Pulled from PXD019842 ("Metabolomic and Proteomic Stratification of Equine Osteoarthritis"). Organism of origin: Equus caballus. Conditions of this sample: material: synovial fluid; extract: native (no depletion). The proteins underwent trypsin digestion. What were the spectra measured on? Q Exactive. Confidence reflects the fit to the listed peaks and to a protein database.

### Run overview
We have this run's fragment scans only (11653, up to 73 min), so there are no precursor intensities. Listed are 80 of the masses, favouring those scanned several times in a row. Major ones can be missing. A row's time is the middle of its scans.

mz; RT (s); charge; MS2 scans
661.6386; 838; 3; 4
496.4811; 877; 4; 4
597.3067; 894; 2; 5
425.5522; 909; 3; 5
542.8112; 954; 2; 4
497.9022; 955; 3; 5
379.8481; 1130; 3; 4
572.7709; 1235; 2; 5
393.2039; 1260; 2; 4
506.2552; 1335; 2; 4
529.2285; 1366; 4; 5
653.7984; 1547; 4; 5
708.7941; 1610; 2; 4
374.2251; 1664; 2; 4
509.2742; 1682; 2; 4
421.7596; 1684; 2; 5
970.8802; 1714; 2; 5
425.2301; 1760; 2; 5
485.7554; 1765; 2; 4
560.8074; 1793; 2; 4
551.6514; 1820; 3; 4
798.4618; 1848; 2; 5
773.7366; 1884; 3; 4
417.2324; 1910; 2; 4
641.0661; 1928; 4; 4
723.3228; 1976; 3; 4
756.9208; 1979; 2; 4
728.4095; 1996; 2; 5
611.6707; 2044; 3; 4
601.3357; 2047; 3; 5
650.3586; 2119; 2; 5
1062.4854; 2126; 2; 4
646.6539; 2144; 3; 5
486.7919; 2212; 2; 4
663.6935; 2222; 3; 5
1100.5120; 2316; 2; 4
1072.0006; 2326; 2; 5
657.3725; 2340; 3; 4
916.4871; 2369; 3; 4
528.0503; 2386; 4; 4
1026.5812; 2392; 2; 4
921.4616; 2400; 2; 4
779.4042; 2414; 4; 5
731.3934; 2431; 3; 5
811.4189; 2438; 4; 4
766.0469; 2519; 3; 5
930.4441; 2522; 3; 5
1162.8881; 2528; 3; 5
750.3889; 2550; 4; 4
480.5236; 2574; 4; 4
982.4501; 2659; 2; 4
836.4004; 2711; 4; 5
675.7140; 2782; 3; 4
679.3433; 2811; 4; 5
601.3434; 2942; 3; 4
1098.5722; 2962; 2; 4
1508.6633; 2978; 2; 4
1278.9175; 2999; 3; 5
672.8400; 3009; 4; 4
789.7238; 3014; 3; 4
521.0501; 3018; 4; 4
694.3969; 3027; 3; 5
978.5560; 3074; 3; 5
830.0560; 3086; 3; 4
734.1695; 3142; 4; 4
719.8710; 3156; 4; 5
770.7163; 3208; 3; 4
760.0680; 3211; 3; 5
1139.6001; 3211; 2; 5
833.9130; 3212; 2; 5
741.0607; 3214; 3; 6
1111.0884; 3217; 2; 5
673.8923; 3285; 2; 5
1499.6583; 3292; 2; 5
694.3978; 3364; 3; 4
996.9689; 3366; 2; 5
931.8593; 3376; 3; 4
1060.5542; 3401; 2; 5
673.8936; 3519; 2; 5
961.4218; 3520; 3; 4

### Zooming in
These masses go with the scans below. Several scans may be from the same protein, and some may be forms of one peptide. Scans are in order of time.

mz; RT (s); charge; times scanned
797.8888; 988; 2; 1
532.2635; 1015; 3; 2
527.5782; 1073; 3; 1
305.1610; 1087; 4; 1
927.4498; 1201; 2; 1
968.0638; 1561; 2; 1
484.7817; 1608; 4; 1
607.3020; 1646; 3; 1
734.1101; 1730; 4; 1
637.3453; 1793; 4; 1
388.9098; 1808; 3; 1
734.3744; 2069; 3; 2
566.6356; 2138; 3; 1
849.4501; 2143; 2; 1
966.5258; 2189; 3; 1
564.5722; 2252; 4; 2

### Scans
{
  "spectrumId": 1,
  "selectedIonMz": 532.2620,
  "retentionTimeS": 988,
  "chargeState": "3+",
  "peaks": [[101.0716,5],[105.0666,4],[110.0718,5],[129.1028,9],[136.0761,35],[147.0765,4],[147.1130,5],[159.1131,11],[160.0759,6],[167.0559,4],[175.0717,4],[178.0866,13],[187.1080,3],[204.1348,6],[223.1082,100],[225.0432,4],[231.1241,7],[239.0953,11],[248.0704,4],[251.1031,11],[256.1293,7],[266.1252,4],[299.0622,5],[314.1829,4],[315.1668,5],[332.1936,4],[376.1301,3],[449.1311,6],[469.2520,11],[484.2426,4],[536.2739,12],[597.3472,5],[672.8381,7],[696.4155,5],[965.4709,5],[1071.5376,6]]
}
Match: SYSSVSC(cam)QVKHQGK (confidence 99%)
Protein: Immmunoglobulin lambda light chain variable region (IGL, A0A0A1E6K4)
Assigned peaks:
223.1082 → a2
136.0761 → imm Y
536.2739 → y9 2+
469.2520 → y4
251.1031 → b2
129.1028 → y1-H2O
672.8381 → y12 2+
1071.5376 → y9
204.1348 → y2
315.1668 → y3-NH3
597.3472 → y5
696.4155 → y6
110.0718 → imm H
147.1130 → y1
101.0716 → imm Q
266.1252 → HQ internal
147.0765 → SS-CO internal
175.0717 → SS internal
248.0704 → SC(cam) internal
332.1936 → y3
314.1829 → y3-H2O
484.2426 → y8-NH3 2+
187.1080 → y2-NH3
376.1301 → SC(cam)Q internal

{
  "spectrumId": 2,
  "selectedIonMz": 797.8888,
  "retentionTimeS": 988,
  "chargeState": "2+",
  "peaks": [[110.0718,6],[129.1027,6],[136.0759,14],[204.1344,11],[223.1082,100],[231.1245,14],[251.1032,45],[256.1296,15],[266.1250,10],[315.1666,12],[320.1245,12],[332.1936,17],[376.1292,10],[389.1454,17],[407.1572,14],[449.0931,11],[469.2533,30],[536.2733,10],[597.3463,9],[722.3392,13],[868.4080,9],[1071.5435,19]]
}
The same neutral mass as scan 1, in a different charge state and at about the same time. Shared peaks include scan 1's b2, y2, y3, y4, y5, y9 and y9 2+.
Match: SYSSVSC(cam)QVKHQGK (confidence 90%)
Protein: Immmunoglobulin lambda light chain variable region (IGL, A0A0A1E6K4)
Assigned peaks:
223.1082 → a2
251.1032 → b2
469.2533 → y4
1071.5435 → y9
332.1936 → y3
136.0759 → imm Y
407.1572 → b4-H2O
315.1666 → y3-NH3
320.1245 → b3-H2O
204.1344 → y2
536.2733 → y9 2+
376.1292 → SC(cam)Q internal
266.1250 → HQ internal
597.3463 → y5
110.0718 → imm H
129.1027 → y1-H2O

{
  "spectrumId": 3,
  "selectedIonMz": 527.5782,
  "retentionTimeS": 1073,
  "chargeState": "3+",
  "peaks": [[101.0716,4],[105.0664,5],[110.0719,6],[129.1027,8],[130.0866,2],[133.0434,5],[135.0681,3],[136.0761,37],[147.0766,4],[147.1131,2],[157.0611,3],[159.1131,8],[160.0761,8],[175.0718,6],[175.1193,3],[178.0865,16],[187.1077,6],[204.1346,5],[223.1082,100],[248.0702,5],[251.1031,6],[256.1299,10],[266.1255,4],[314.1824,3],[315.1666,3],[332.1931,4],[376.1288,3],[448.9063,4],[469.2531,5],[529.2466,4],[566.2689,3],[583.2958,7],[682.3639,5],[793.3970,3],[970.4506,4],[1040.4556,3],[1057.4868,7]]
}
Match: SYSSVSC(cam)QVNHQGK (confidence 75%)
Assigned peaks:
223.1082 → a2
136.0761 → imm Y
129.1027 → y1-H2O
583.2958 → y5
1057.4868 → y9
175.0718 → SS internal
251.1031 → b2
110.0719 → imm H
187.1077 → y2-NH3
682.3639 → y6
133.0434 → imm C(cam)
469.2531 → y4
204.1346 → y2
248.0702 → SC(cam) internal
147.0766 → SS-CO internal
970.4506 → y8
529.2466 → y9 2+
101.0716 → imm Q
266.1255 → HQ internal
332.1931 → y3
793.3970 → y7-NH3
315.1666 → y3-NH3
376.1288 → SC(cam)Q internal
1040.4556 → y9-NH3
566.2689 → y5-NH3
157.0611 → SS-H2O internal
314.1824 → y3-H2O
130.0866 → y1-NH3
147.1131 → y1

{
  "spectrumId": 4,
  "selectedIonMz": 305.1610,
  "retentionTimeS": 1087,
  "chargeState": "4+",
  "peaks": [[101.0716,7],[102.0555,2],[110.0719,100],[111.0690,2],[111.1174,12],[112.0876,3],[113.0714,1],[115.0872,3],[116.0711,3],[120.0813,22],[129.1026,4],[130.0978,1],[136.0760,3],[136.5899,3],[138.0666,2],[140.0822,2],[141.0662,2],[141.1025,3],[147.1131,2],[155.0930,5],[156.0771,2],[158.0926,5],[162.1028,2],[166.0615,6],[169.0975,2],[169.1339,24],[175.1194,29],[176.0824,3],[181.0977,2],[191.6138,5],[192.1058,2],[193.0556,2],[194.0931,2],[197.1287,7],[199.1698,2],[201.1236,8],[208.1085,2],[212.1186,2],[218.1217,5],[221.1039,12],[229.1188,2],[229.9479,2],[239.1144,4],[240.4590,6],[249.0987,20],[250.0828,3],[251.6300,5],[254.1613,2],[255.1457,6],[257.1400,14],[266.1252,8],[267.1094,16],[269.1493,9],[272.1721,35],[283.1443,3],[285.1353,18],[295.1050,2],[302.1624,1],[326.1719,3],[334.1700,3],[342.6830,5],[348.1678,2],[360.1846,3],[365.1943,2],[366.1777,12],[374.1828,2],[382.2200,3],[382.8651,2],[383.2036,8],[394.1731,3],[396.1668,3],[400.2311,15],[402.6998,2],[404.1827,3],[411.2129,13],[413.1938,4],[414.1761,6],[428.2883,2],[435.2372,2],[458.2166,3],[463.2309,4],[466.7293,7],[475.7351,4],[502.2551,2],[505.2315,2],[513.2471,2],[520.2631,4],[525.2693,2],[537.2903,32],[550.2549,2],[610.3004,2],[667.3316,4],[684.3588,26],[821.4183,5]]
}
Match: APVEHFHQPR (confidence 99%)
Protein: Alpha-2-macroglobulin (A2M, F6RI47)
Assigned peaks:
110.0719 → imm H
272.1721 → y2
537.2903 → y4
175.1194 → y1
684.3588 → y5
169.1339 → PV-CO internal
120.0813 → imm F
249.0987 → EH-H2O internal
285.1353 → HF internal
267.1094 → EH internal
400.2311 → y3
257.1400 → HF-CO internal
411.2129 → y6 2+
366.1777 → VEH internal
269.1493 → y4 2+
266.1252 → HQ internal
201.1236 → VE-CO internal
383.2036 → y3-NH3
101.0716 → imm Q
466.7293 → y7-H2O 2+
197.1287 → PV internal
414.1761 → EHF internal
255.1457 → y2-NH3
158.0926 → y1-NH3
342.6830 → y5 2+
821.4183 → y6
239.1144 → EH-CO internal
413.1938 → FHQ internal
463.2309 → PVEH internal
520.2631 → y4-NH3
475.7351 → y7 2+
667.3316 → y5-NH3
112.0876 → imm R-NH3
396.1668 → EHF-H2O internal
382.2200 → y3-H2O
136.5899 → y2 2+
326.1719 → PVE internal
141.1025 → a2
334.1700 → y5-NH3 2+
525.2693 → y8 2+
102.0555 → imm E
513.2471 → b9-H2O 2+
229.1188 → VE internal
402.6998 → y6-NH3 2+
348.1678 → VEH-H2O internal
550.2549 → HFHQ internal
169.0975 → b2
192.1058 → y3-NH3 2+
382.8651 → y9 3+
254.1613 → y2-H2O
610.3004 → PVEHF internal

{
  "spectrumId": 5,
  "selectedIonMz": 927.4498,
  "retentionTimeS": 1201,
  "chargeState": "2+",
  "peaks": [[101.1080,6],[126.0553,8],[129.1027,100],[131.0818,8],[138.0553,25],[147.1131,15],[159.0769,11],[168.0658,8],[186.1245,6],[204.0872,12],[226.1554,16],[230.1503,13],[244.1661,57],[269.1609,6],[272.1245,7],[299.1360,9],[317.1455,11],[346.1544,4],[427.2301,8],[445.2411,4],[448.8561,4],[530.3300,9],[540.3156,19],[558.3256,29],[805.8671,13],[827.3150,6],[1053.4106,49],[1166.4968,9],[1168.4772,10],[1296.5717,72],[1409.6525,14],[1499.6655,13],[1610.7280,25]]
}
Match: ASGTKLPEC(cam)EAVC(cam)GKPK and a sodium ion in place of a proton (+21.982 Da), position not fixed by the fragments (confidence 40%)
Protein: Haptoglobin (LOC100067869, F6XWM5), if the peptide is right
Assigned peaks:
129.1027 → y1-H2O
1296.5717 → y11
244.1661 → y2
558.3256 → b6
1610.7280 → b15
540.3156 → b6-H2O
226.1554 → y2-H2O
147.1131 → y1
1409.6525 → y12
230.1503 → TK internal
805.8671 → b15 2+
317.1455 → b4
159.0769 → b2
299.1360 → b4-H2O
530.3300 → a6
427.2301 → b5-H2O
131.0818 → a2
101.1080 → imm K
186.1245 → GK internal
346.1544 → C(cam)GK internal
445.2411 → b5

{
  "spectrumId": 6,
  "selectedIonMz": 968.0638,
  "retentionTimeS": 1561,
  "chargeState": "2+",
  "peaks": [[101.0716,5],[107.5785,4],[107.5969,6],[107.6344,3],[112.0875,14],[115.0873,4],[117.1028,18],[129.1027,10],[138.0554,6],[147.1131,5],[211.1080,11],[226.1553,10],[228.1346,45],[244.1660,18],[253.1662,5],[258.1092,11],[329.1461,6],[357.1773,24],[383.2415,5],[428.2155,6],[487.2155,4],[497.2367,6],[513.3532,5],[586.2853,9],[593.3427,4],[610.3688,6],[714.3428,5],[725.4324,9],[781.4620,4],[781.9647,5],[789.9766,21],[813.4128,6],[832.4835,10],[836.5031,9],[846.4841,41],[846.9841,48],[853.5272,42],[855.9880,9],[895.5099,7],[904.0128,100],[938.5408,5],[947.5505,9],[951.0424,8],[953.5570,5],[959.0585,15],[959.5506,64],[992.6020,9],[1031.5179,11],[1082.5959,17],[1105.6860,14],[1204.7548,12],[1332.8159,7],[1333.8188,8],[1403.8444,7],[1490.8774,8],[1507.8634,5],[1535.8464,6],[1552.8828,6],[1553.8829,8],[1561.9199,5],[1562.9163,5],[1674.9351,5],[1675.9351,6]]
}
Match: VQEASAQVLRPGVSLRPK (confidence 99%)
Protein: Alpha-1-B glycoprotein (A1BG, F6VJR6)
Assigned peaks:
959.5506 → precursor-NH3 2+
846.9841 → b16 2+ isotope
228.1346 → b2
853.5272 → y8
846.4841 → b16 2+
357.1773 → b3
789.9766 → y15 2+
244.1660 → y2
1082.5959 → b10
959.0585 → precursor-H2O 2+
112.0875 → imm R-NH3
1105.6860 → y10-NH3
1204.7548 → y11-NH3
258.1092 → QE internal
211.1080 → b2-NH3
226.1553 → y2-H2O
129.1027 → y1-H2O
836.5031 → y8-NH3
992.6020 → y9-NH3
586.2853 → b6
1333.8188 → y12-NH3 isotope
1490.8774 → y14-NH3
1332.8159 → y12-NH3
1403.8444 → y13-NH3
428.2155 → b4
1675.9351 → b16-NH3 isotope
329.1461 → QEA internal
610.3688 → PGVSLR internal
1535.8464 → b15
497.2367 → b5-H2O
813.4128 → b8
147.1131 → y1
1562.9163 → y15-NH3 isotope
714.3428 → b7
1507.8634 → a15
1674.9351 → b16-NH3
513.3532 → y4
781.9647 → y15-NH3 2+ isotope
383.2415 → y3-NH3
101.0716 → imm Q
1561.9199 → y15-NH3
781.4620 → y15-NH3 2+

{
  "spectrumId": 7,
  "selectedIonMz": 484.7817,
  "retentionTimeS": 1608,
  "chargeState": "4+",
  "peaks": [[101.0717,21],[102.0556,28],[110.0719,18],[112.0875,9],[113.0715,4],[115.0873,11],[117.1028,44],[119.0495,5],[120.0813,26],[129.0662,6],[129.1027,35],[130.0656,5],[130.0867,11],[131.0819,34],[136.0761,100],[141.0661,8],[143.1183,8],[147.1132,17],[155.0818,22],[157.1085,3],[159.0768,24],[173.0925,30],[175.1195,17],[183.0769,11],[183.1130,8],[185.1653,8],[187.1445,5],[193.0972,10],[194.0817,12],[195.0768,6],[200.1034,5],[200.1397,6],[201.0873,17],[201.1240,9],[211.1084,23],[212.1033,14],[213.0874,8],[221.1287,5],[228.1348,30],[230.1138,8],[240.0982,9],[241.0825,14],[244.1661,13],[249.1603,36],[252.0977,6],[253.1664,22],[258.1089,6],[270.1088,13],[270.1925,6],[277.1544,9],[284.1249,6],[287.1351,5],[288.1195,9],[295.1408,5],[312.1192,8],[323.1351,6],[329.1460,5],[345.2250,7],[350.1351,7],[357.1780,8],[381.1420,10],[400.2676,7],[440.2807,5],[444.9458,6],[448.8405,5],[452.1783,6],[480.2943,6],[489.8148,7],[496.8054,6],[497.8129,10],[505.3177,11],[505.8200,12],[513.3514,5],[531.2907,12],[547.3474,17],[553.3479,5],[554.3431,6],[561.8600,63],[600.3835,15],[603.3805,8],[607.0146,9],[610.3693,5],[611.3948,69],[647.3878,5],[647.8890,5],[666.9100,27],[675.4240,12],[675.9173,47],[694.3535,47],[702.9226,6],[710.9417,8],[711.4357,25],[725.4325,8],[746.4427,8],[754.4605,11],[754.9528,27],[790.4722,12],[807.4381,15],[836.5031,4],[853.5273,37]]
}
Against scan 6, this peptide measures about 0.98 Da heavier. Shared peaks include scan 6's b2, b3, y1, y2, y4 and y8. Moved by the same mass, divided by the ion's charge: that scan's y15 2+ to 790.4722.
Match: VQEASAQ(deam)VLRPGVSLRPK (confidence 98%)
Protein: Alpha-1-B glycoprotein (A1BG, F6VJR6)
Assigned peaks:
611.3948 → y11 2+
561.8600 → y10 2+
675.9173 → y12 2+
853.5273 → y8
129.1027 → y1-H2O
228.1348 → b2
102.0556 → imm E
754.9528 → y14 2+
666.9100 → y12-H2O 2+
711.4357 → y13 2+
211.1084 → b2-NH3
101.0717 → imm Q
147.1132 → y1
600.3835 → y5
212.1033 → ASA-H2O internal
270.1088 → EAS-H2O internal
244.1661 → y2
790.4722 → y15 2+
505.8200 → y9 2+ isotope
130.0867 → y1-NH3
505.3177 → y9 2+
288.1195 → EAS internal
112.0875 → imm R-NH3
746.4427 → y14-NH3 2+
357.1780 → b3
230.1138 → ASA internal
400.2676 → y3
200.1397 → a2
496.8054 → y9-NH3 2+
702.9226 → y13-NH3 2+
513.3514 → y4
553.3479 → y10-NH3 2+
610.3693 → PGVSLR internal
329.1460 → QEA internal
836.5031 → y8-NH3

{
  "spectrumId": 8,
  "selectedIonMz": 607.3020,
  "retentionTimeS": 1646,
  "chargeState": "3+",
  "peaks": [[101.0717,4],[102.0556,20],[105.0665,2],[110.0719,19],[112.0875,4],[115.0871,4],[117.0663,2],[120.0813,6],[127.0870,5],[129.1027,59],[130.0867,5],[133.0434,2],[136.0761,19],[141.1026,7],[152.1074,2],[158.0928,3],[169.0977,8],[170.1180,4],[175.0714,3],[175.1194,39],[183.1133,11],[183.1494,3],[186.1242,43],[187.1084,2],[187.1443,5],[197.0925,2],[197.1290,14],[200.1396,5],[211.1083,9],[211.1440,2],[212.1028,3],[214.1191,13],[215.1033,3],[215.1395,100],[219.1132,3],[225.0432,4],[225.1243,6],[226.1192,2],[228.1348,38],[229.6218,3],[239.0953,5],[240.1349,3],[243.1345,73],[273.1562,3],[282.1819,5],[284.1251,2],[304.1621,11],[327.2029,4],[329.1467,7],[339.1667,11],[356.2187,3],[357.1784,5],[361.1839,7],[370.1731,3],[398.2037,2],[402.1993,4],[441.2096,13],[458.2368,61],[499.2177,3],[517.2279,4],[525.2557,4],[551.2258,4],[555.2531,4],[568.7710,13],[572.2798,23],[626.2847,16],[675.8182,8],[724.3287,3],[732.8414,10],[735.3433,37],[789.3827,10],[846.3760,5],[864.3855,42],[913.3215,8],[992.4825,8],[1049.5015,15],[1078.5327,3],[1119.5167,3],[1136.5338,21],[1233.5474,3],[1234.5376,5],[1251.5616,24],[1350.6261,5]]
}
Match: LELNVDSGKEYNPGER (confidence 99%)
Protein: C4a anaphylatoxin (LOC100059239, A0A9L0R7H5)
Assigned peaks:
215.1395 → a2
243.1345 → b2
458.2368 → y4
186.1242 → GK internal
864.3855 → y7
175.1194 → y1
228.1348 → LN internal
735.3433 → y6
1251.5616 → y11
572.2798 → y5
1136.5338 → y10
102.0556 → imm E
136.0761 → imm Y
626.2847 → y11 2+
1049.5015 → y9
214.1191 → NV internal
441.2096 → y4-NH3
568.7710 → y10 2+
339.1667 → ELN-H2O internal
304.1621 → y2
732.8414 → y13 2+
789.3827 → y14 2+
992.4825 → y8
675.8182 → y12 2+
361.1839 → y3
329.1467 → NVD internal
225.1243 → b2-H2O
357.1784 → ELN internal
846.3760 → y7-H2O
1350.6261 → y12
1234.5376 → y11-NH3
200.1396 → LN-CO internal
402.1993 → SGKE internal
327.2029 → LNV internal
555.2531 → y5-NH3
525.2557 → y9 2+
112.0875 → imm R-NH3
1233.5474 → y11-H2O
1119.5167 → y10-NH3
158.0928 → y1-NH3
724.3287 → y13-NH3 2+
356.2187 → b3
273.1562 → SGK internal
215.1033 → VD internal
229.6218 → y4 2+
212.1028 → NP internal
284.1251 → PGE internal
187.1084 → VD-CO internal

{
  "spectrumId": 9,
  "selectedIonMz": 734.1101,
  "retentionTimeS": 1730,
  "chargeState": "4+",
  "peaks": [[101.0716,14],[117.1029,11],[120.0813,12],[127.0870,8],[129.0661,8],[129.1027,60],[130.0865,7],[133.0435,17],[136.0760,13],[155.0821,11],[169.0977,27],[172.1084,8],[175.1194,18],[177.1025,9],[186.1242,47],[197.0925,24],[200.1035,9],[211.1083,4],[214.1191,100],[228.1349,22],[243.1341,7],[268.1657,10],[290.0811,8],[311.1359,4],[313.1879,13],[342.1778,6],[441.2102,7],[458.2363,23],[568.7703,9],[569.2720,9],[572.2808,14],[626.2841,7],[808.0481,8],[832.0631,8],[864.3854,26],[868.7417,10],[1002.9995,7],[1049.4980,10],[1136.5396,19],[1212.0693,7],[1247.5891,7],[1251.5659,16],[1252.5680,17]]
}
Relative to scan 8, the neutral mass is about 1113.53 Da heavier. The peaks in common include scan 8's y4, y5, y7, y9, y10, y10 2+, y11 and y11 2+.
Match: VNVQAGAC(cam)EGKLELNVDSGKEYNPGER (confidence 90%)
Protein: C4a anaphylatoxin (LOC100059239, A0A9L0R7H5)
Assigned peaks:
214.1191 → b2
186.1242 → a2
864.3854 → y7
197.0925 → b2-NH3
458.2363 → y4
228.1349 → VQ internal
1136.5396 → y10
175.1194 → y1
133.0435 → imm C(cam)
1252.5680 → y11 isotope
1251.5659 → y11
101.0716 → imm Q
572.2808 → y5
313.1879 → b3
136.0760 → imm Y
155.0821 → PG internal
1049.4980 → y9
569.2720 → y10 2+ isotope
200.1035 → QA internal
568.7703 → y10 2+
129.0661 → AG internal
290.0811 → C(cam)E internal
127.0870 → PG-CO internal
172.1084 → QA-CO internal
808.0481 → y22 3+
1002.9995 → y18 2+
243.1341 → LE internal
441.2102 → y4-NH3
626.2841 → y11 2+
342.1778 → NVQ internal

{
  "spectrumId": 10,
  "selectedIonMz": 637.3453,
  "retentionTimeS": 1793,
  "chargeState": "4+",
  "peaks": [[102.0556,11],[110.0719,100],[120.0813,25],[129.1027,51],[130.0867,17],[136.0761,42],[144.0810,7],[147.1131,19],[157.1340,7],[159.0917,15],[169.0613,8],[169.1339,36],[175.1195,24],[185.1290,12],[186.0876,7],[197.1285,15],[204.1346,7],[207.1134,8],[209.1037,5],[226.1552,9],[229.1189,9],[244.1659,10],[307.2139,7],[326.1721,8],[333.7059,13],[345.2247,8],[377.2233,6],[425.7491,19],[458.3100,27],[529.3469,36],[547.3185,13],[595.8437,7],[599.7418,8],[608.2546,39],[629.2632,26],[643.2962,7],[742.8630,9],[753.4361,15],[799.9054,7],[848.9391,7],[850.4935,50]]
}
Match: KPVEEYKEC(cam)HLALVPSHAIVAR (confidence 90%)
Protein: Transferrin (TF, F6PKE1)
Assigned peaks:
110.0719 → imm H
850.4935 → y8
136.0761 → imm Y
169.1339 → PV-CO internal
529.3469 → y5
458.3100 → y4
175.1195 → y1
425.7491 → y8 2+
197.1285 → PV internal
753.4361 → y7
333.7059 → y6 2+
185.1290 → LA internal
102.0556 → imm E
229.1189 → VE internal
742.8630 → b12 2+
226.1552 → b2
326.1721 → PVE internal
345.2247 → y3
157.1340 → LA-CO internal
307.2139 → b3-H2O
848.9391 → b14 2+
377.2233 → y7 2+
209.1037 → HA internal

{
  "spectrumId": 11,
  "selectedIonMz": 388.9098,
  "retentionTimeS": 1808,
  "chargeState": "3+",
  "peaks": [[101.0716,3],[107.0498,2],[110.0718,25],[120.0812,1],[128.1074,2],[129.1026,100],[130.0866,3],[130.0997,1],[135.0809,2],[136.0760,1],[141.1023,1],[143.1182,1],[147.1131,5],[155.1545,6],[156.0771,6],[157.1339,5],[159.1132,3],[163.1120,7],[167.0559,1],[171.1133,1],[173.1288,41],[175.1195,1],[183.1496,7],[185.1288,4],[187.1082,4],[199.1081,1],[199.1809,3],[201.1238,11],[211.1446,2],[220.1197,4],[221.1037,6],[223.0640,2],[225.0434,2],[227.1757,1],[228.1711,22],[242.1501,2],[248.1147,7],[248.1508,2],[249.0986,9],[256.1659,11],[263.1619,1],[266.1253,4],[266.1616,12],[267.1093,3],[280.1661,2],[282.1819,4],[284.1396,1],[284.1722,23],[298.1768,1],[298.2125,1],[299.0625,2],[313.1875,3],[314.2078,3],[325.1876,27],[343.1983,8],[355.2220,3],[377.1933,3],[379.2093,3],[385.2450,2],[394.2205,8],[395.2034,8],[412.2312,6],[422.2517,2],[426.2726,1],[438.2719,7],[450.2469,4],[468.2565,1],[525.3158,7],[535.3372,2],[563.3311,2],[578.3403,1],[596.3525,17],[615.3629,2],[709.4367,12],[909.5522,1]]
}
Match: (cam)-VVSILAIQHK (confidence 75%)
Protein: Immunoglobulin heavy constant mu (IGHM, A0A5F5PLA4), if the peptide is right
Assigned peaks:
129.1026 → a1
173.1288 → SI-CO internal
325.1876 → b3-H2O
110.0718 → imm H
284.1722 → y2
228.1711 → a2
596.3525 → y5
266.1616 → y2-H2O
709.4367 → y6
201.1238 → SI internal
256.1659 → b2
343.1983 → b3
395.2034 → y3-NH3
394.2205 → y3-H2O
525.3158 → y4
438.2719 → b4-H2O
412.2312 → y3
157.1339 → LA-CO internal
147.1131 → y1
185.1288 → LA internal
266.1253 → QH internal
187.1082 → VS internal
450.2469 → AIQH internal
314.2078 → SIL internal
130.0866 → y1-NH3
379.2093 → IQH internal
101.0716 → imm Q
355.2220 → y6 2+
313.1875 → AIQ internal
159.1132 → VS-CO internal
199.1809 → IL-CO internal
385.2450 → SILA internal
242.1501 → IQ internal
298.2125 → ILA internal
227.1757 → IL internal
909.5522 → y8
263.1619 → y4 2+
426.2726 → LAIQ internal

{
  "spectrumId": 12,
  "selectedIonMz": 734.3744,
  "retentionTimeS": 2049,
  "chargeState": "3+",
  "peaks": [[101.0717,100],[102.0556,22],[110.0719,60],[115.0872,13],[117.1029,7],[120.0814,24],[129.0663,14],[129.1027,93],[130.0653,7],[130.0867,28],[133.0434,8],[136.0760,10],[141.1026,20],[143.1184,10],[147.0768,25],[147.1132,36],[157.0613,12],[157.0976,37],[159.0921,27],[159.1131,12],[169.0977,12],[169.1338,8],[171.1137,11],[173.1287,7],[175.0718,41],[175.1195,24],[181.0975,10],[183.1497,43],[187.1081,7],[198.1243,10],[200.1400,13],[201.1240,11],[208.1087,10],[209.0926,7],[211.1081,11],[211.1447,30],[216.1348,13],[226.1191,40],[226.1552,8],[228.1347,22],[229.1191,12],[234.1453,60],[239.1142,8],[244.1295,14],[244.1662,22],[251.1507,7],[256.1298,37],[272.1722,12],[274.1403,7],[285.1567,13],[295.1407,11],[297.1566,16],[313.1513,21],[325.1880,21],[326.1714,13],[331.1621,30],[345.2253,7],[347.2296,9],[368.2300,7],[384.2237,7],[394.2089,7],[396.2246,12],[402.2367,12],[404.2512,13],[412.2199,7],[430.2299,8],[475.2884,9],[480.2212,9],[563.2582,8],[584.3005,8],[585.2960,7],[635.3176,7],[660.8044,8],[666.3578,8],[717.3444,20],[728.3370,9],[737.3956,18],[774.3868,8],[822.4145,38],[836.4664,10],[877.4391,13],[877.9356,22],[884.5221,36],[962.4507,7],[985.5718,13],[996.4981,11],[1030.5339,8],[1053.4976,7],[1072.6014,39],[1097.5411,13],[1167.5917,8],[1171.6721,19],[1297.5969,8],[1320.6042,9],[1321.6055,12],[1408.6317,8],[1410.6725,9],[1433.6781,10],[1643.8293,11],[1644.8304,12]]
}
Match: SSVGVQPILNEH(cam)TFC(cam)AGLSK (confidence 60%) / SSVGVQPILNE(cam)HTFC(cam)AGLSK (confidence 15%)
These differ only in where the modification sits.
Protein: Haptoglobin (LOC100067869, F6XWM5), if the peptide is right
Assigned peaks (best match):
101.0717 → imm Q
129.1027 → y1-H2O
234.1453 → y2
110.0719 → imm H
175.0718 → b2
226.1191 → SVG-H2O internal
822.4145 → y14 2+
256.1298 → b3-H2O
147.1132 → y1
331.1621 → b4
130.0867 → y1-NH3
147.0768 → a2
120.0814 → imm F
102.0556 → imm E
877.9356 → y15-NH3 2+
313.1513 → b4-H2O
325.1880 → VQP internal
717.3444 → y12 2+
244.1295 → SVG internal
404.2512 → y4
216.1348 → y2-H2O
877.4391 → y15-H2O 2+
285.1567 → GVQ internal
1644.8304 → y14 isotope
157.0613 → b2-H2O
402.2367 → a5
1321.6055 → y11 isotope
1643.8293 → y14
1433.6781 → y12
347.2296 → y3
475.2884 → y5
1320.6042 → y11
133.0434 → imm C(cam)
660.8044 → y11 2+
430.2299 → b5
412.2199 → b5-H2O
635.3176 → y6
274.1403 → b3
384.2237 → VGVQ internal

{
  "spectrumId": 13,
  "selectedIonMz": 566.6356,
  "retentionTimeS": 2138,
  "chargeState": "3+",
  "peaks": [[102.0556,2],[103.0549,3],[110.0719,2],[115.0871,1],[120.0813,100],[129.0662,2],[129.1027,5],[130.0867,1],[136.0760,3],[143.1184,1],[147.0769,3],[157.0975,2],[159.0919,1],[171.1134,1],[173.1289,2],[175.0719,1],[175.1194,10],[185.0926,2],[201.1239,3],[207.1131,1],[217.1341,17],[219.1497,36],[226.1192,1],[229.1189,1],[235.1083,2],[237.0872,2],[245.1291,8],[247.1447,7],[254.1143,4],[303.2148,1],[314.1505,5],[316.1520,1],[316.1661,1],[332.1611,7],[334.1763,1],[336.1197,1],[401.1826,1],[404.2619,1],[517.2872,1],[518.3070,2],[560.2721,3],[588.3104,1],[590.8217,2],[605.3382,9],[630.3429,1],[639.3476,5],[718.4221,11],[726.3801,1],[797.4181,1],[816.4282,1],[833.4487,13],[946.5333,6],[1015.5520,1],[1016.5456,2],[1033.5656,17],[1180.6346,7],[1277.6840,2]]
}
Match: FVSSPFSLDLSNTKR (confidence 99%)
Protein: C4a anaphylatoxin (LOC100059239, A0A9L0R7H5)
Assigned peaks:
120.0813 → imm F
219.1497 → a2
217.1341 → PF-CO internal
1033.5656 → y9
833.4487 → y7
718.4221 → y6
175.1194 → y1
605.3382 → y5
245.1291 → PF internal
1180.6346 → y10
247.1447 → b2
332.1611 → SPF internal
946.5333 → y8
639.3476 → y11 2+
314.1505 → SPF-H2O internal
201.1239 → SL internal
560.2721 → PFSLD internal
147.0769 → SS-CO internal
173.1289 → SL-CO internal
185.0926 → SP internal
518.3070 → y4
590.8217 → y10 2+
157.0975 → SP-CO internal
1277.6840 → y11
1016.5456 → y9-NH3
235.1083 → FS internal
303.2148 → y2
726.3801 → y13 2+
517.2872 → y9 2+
316.1520 → SLD internal
1015.5520 → y9-H2O
316.1661 → b3-H2O
630.3429 → y11-H2O 2+
175.0719 → SS internal
229.1189 → LD internal
816.4282 → y7-NH3
207.1131 → FS-CO internal
404.2619 → y3
588.3104 → y5-NH3
334.1763 → b3

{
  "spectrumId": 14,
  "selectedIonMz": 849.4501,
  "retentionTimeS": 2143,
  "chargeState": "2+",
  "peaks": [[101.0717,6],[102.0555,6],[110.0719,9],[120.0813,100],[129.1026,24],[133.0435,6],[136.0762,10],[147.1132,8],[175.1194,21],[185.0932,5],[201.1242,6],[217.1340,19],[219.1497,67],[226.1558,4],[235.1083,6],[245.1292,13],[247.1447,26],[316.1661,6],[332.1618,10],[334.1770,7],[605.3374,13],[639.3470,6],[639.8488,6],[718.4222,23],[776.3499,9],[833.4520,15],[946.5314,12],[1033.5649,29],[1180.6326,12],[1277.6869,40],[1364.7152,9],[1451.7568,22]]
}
Same neutral mass as scan 13, at another charge and at about the same time. The peaks in common include that scan's y5, y6, y7, y8, y9, y10, y11 and y11 2+.
Match: FVSSPFSLDLSNTKR (confidence 99%)
Protein: C4a anaphylatoxin (LOC100059239, A0A9L0R7H5)
Assigned peaks:
120.0813 → imm F
219.1497 → a2
1277.6869 → y11
1033.5649 → y9
247.1447 → b2
718.4222 → y6
1451.7568 → y13
175.1194 → y1
217.1340 → PF-CO internal
833.4520 → y7
605.3374 → y5
245.1292 → PF internal
1180.6326 → y10
946.5314 → y8
332.1618 → SPF internal
1364.7152 → y12
334.1770 → b3
201.1242 → SL internal
639.8488 → y11 2+ isotope
639.3470 → y11 2+
316.1661 → b3-H2O
235.1083 → FS internal
185.0932 → SP internal

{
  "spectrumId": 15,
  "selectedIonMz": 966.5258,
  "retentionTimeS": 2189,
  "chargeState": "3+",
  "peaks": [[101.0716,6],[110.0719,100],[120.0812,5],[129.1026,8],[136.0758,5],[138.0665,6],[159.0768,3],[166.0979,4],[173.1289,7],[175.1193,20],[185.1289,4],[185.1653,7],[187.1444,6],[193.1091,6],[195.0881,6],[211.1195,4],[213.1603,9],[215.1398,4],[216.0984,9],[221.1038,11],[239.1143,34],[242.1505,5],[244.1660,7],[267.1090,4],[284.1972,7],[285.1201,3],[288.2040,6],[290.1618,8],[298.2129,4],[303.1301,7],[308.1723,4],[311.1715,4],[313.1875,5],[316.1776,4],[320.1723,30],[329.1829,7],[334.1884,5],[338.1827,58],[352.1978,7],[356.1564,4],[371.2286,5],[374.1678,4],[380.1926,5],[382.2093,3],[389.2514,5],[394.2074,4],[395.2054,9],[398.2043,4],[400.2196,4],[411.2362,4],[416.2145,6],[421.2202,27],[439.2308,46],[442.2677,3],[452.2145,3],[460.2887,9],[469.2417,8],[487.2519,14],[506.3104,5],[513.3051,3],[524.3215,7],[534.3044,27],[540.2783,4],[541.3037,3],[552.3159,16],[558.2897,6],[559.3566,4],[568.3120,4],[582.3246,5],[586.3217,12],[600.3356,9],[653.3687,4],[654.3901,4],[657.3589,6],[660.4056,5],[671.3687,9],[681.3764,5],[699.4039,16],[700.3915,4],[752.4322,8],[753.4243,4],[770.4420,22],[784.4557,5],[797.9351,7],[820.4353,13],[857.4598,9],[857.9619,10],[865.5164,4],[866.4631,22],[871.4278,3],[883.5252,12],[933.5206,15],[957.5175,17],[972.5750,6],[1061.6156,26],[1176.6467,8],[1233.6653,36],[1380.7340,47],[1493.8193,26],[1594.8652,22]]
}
Match: HTVTLKWAKPEYTGGFKITSYIVEK at M+1 (confidence 45%)
Protein: Titin (TTN, A0A5F5PKC5), if the peptide is right
Assigned peaks:
110.0719 → imm H
338.1827 → b3
439.2308 → b4
239.1143 → b2
320.1723 → b3-H2O
421.2202 → b4-H2O
534.3044 → b5-H2O
552.3159 → b5
221.1038 → b2-H2O
671.3687 → y12 2+
216.0984 → TGG internal
129.1026 → y1-H2O
524.3215 → a5
136.0758 → imm Y
120.0812 → imm F
411.2362 → a4
211.1195 → a2

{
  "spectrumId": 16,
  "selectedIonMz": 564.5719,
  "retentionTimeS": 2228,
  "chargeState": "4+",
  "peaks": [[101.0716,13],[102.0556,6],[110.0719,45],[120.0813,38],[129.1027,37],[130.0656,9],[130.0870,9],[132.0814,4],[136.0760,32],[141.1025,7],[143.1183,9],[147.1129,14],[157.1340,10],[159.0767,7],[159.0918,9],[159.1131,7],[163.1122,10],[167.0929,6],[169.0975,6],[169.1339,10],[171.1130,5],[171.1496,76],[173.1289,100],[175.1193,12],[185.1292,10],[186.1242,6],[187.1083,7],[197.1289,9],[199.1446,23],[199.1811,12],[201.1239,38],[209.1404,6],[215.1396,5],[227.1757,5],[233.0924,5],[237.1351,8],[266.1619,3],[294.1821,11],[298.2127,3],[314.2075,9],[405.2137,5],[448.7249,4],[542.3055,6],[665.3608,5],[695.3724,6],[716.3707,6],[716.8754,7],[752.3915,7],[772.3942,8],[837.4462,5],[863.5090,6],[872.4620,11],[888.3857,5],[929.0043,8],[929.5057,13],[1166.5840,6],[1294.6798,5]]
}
Match: VVSILAIQHKDWLSGK(cam)EFK (confidence 60%) / VVSILAIQHKDWLSGKE(cam)FK (confidence 5%)
These differ only in where the modification sits.
Protein: Immunoglobulin heavy constant mu (IGHM, A0A5F5PLA4), if the peptide is right
Assigned peaks (best match):
171.1496 → a2
110.0719 → imm H
120.0813 → imm F
129.1027 → y1-H2O
199.1446 → b2
147.1129 → y1
929.5057 → y15 2+ isotope
101.0716 → imm Q
294.1821 → y2
872.4620 → y14 2+
130.0870 → y1-NH3
159.0918 → imm W
314.2075 → SIL internal
929.0043 → y15 2+
752.3915 → y6
716.8754 → y11 2+ isotope
716.3707 → y11 2+
1166.5840 → y9
102.0556 → imm E
1294.6798 → y10
665.3608 → y5
405.2137 → y3-H2O
298.2127 → ILA internal

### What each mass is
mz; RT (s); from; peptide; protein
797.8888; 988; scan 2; SYSSVSC(cam)QVKHQGK; IGL
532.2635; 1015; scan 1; SYSSVSC(cam)QVKHQGK; IGL
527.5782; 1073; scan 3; SYSSVSC(cam)QVNHQGK (uncertain); -
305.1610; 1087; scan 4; APVEHFHQPR; A2M
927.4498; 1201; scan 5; ASGTKLPEC(cam)EAVC(cam)GKPK with a sodium ion in place of a proton (+21.982 Da); the site is not settled (only a guess); Haptoglobin (F6XWM5), if the peptide is right
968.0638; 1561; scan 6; VQEASAQVLRPGVSLRPK; A1BG
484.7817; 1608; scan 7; VQEASAQ(deam)VLRPGVSLRPK; A1BG
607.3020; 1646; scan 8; LELNVDSGKEYNPGER; C4a anaphylatoxin (A0A9L0R7H5)
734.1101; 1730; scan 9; VNVQAGAC(cam)EGKLELNVDSGKEYNPGER; C4a anaphylatoxin (A0A9L0R7H5)
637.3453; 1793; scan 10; KPVEEYKEC(cam)HLALVPSHAIVAR; Transferrin (F6PKE1)
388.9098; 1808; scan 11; (cam)-VVSILAIQHK (uncertain); IGHM, if the peptide is right
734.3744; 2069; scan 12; SSVGVQPILNEH(cam)TFC(cam)AGLSK (uncertain); Haptoglobin (F6XWM5), if the peptide is right
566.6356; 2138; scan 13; FVSSPFSLDLSNTKR; C4a anaphylatoxin (A0A9L0R7H5)
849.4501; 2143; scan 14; FVSSPFSLDLSNTKR; C4a anaphylatoxin (A0A9L0R7H5)
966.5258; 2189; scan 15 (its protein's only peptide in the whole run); HTVTLKWAKPEYTGGFKITSYIVEK at M+1 (only a guess); TTN, if the peptide is right (rests on one peptide)
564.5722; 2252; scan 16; VVSILAIQHKDWLSGK(cam)EFK (uncertain); IGHM, if the peptide is right

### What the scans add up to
- Scans 8, 9, 13 and 14: 3 peptides of C4a anaphylatoxin (LOC100059239, A0A9L0R7H5). These scans cover residues 362-376 and 560-586 of its 1744 residues.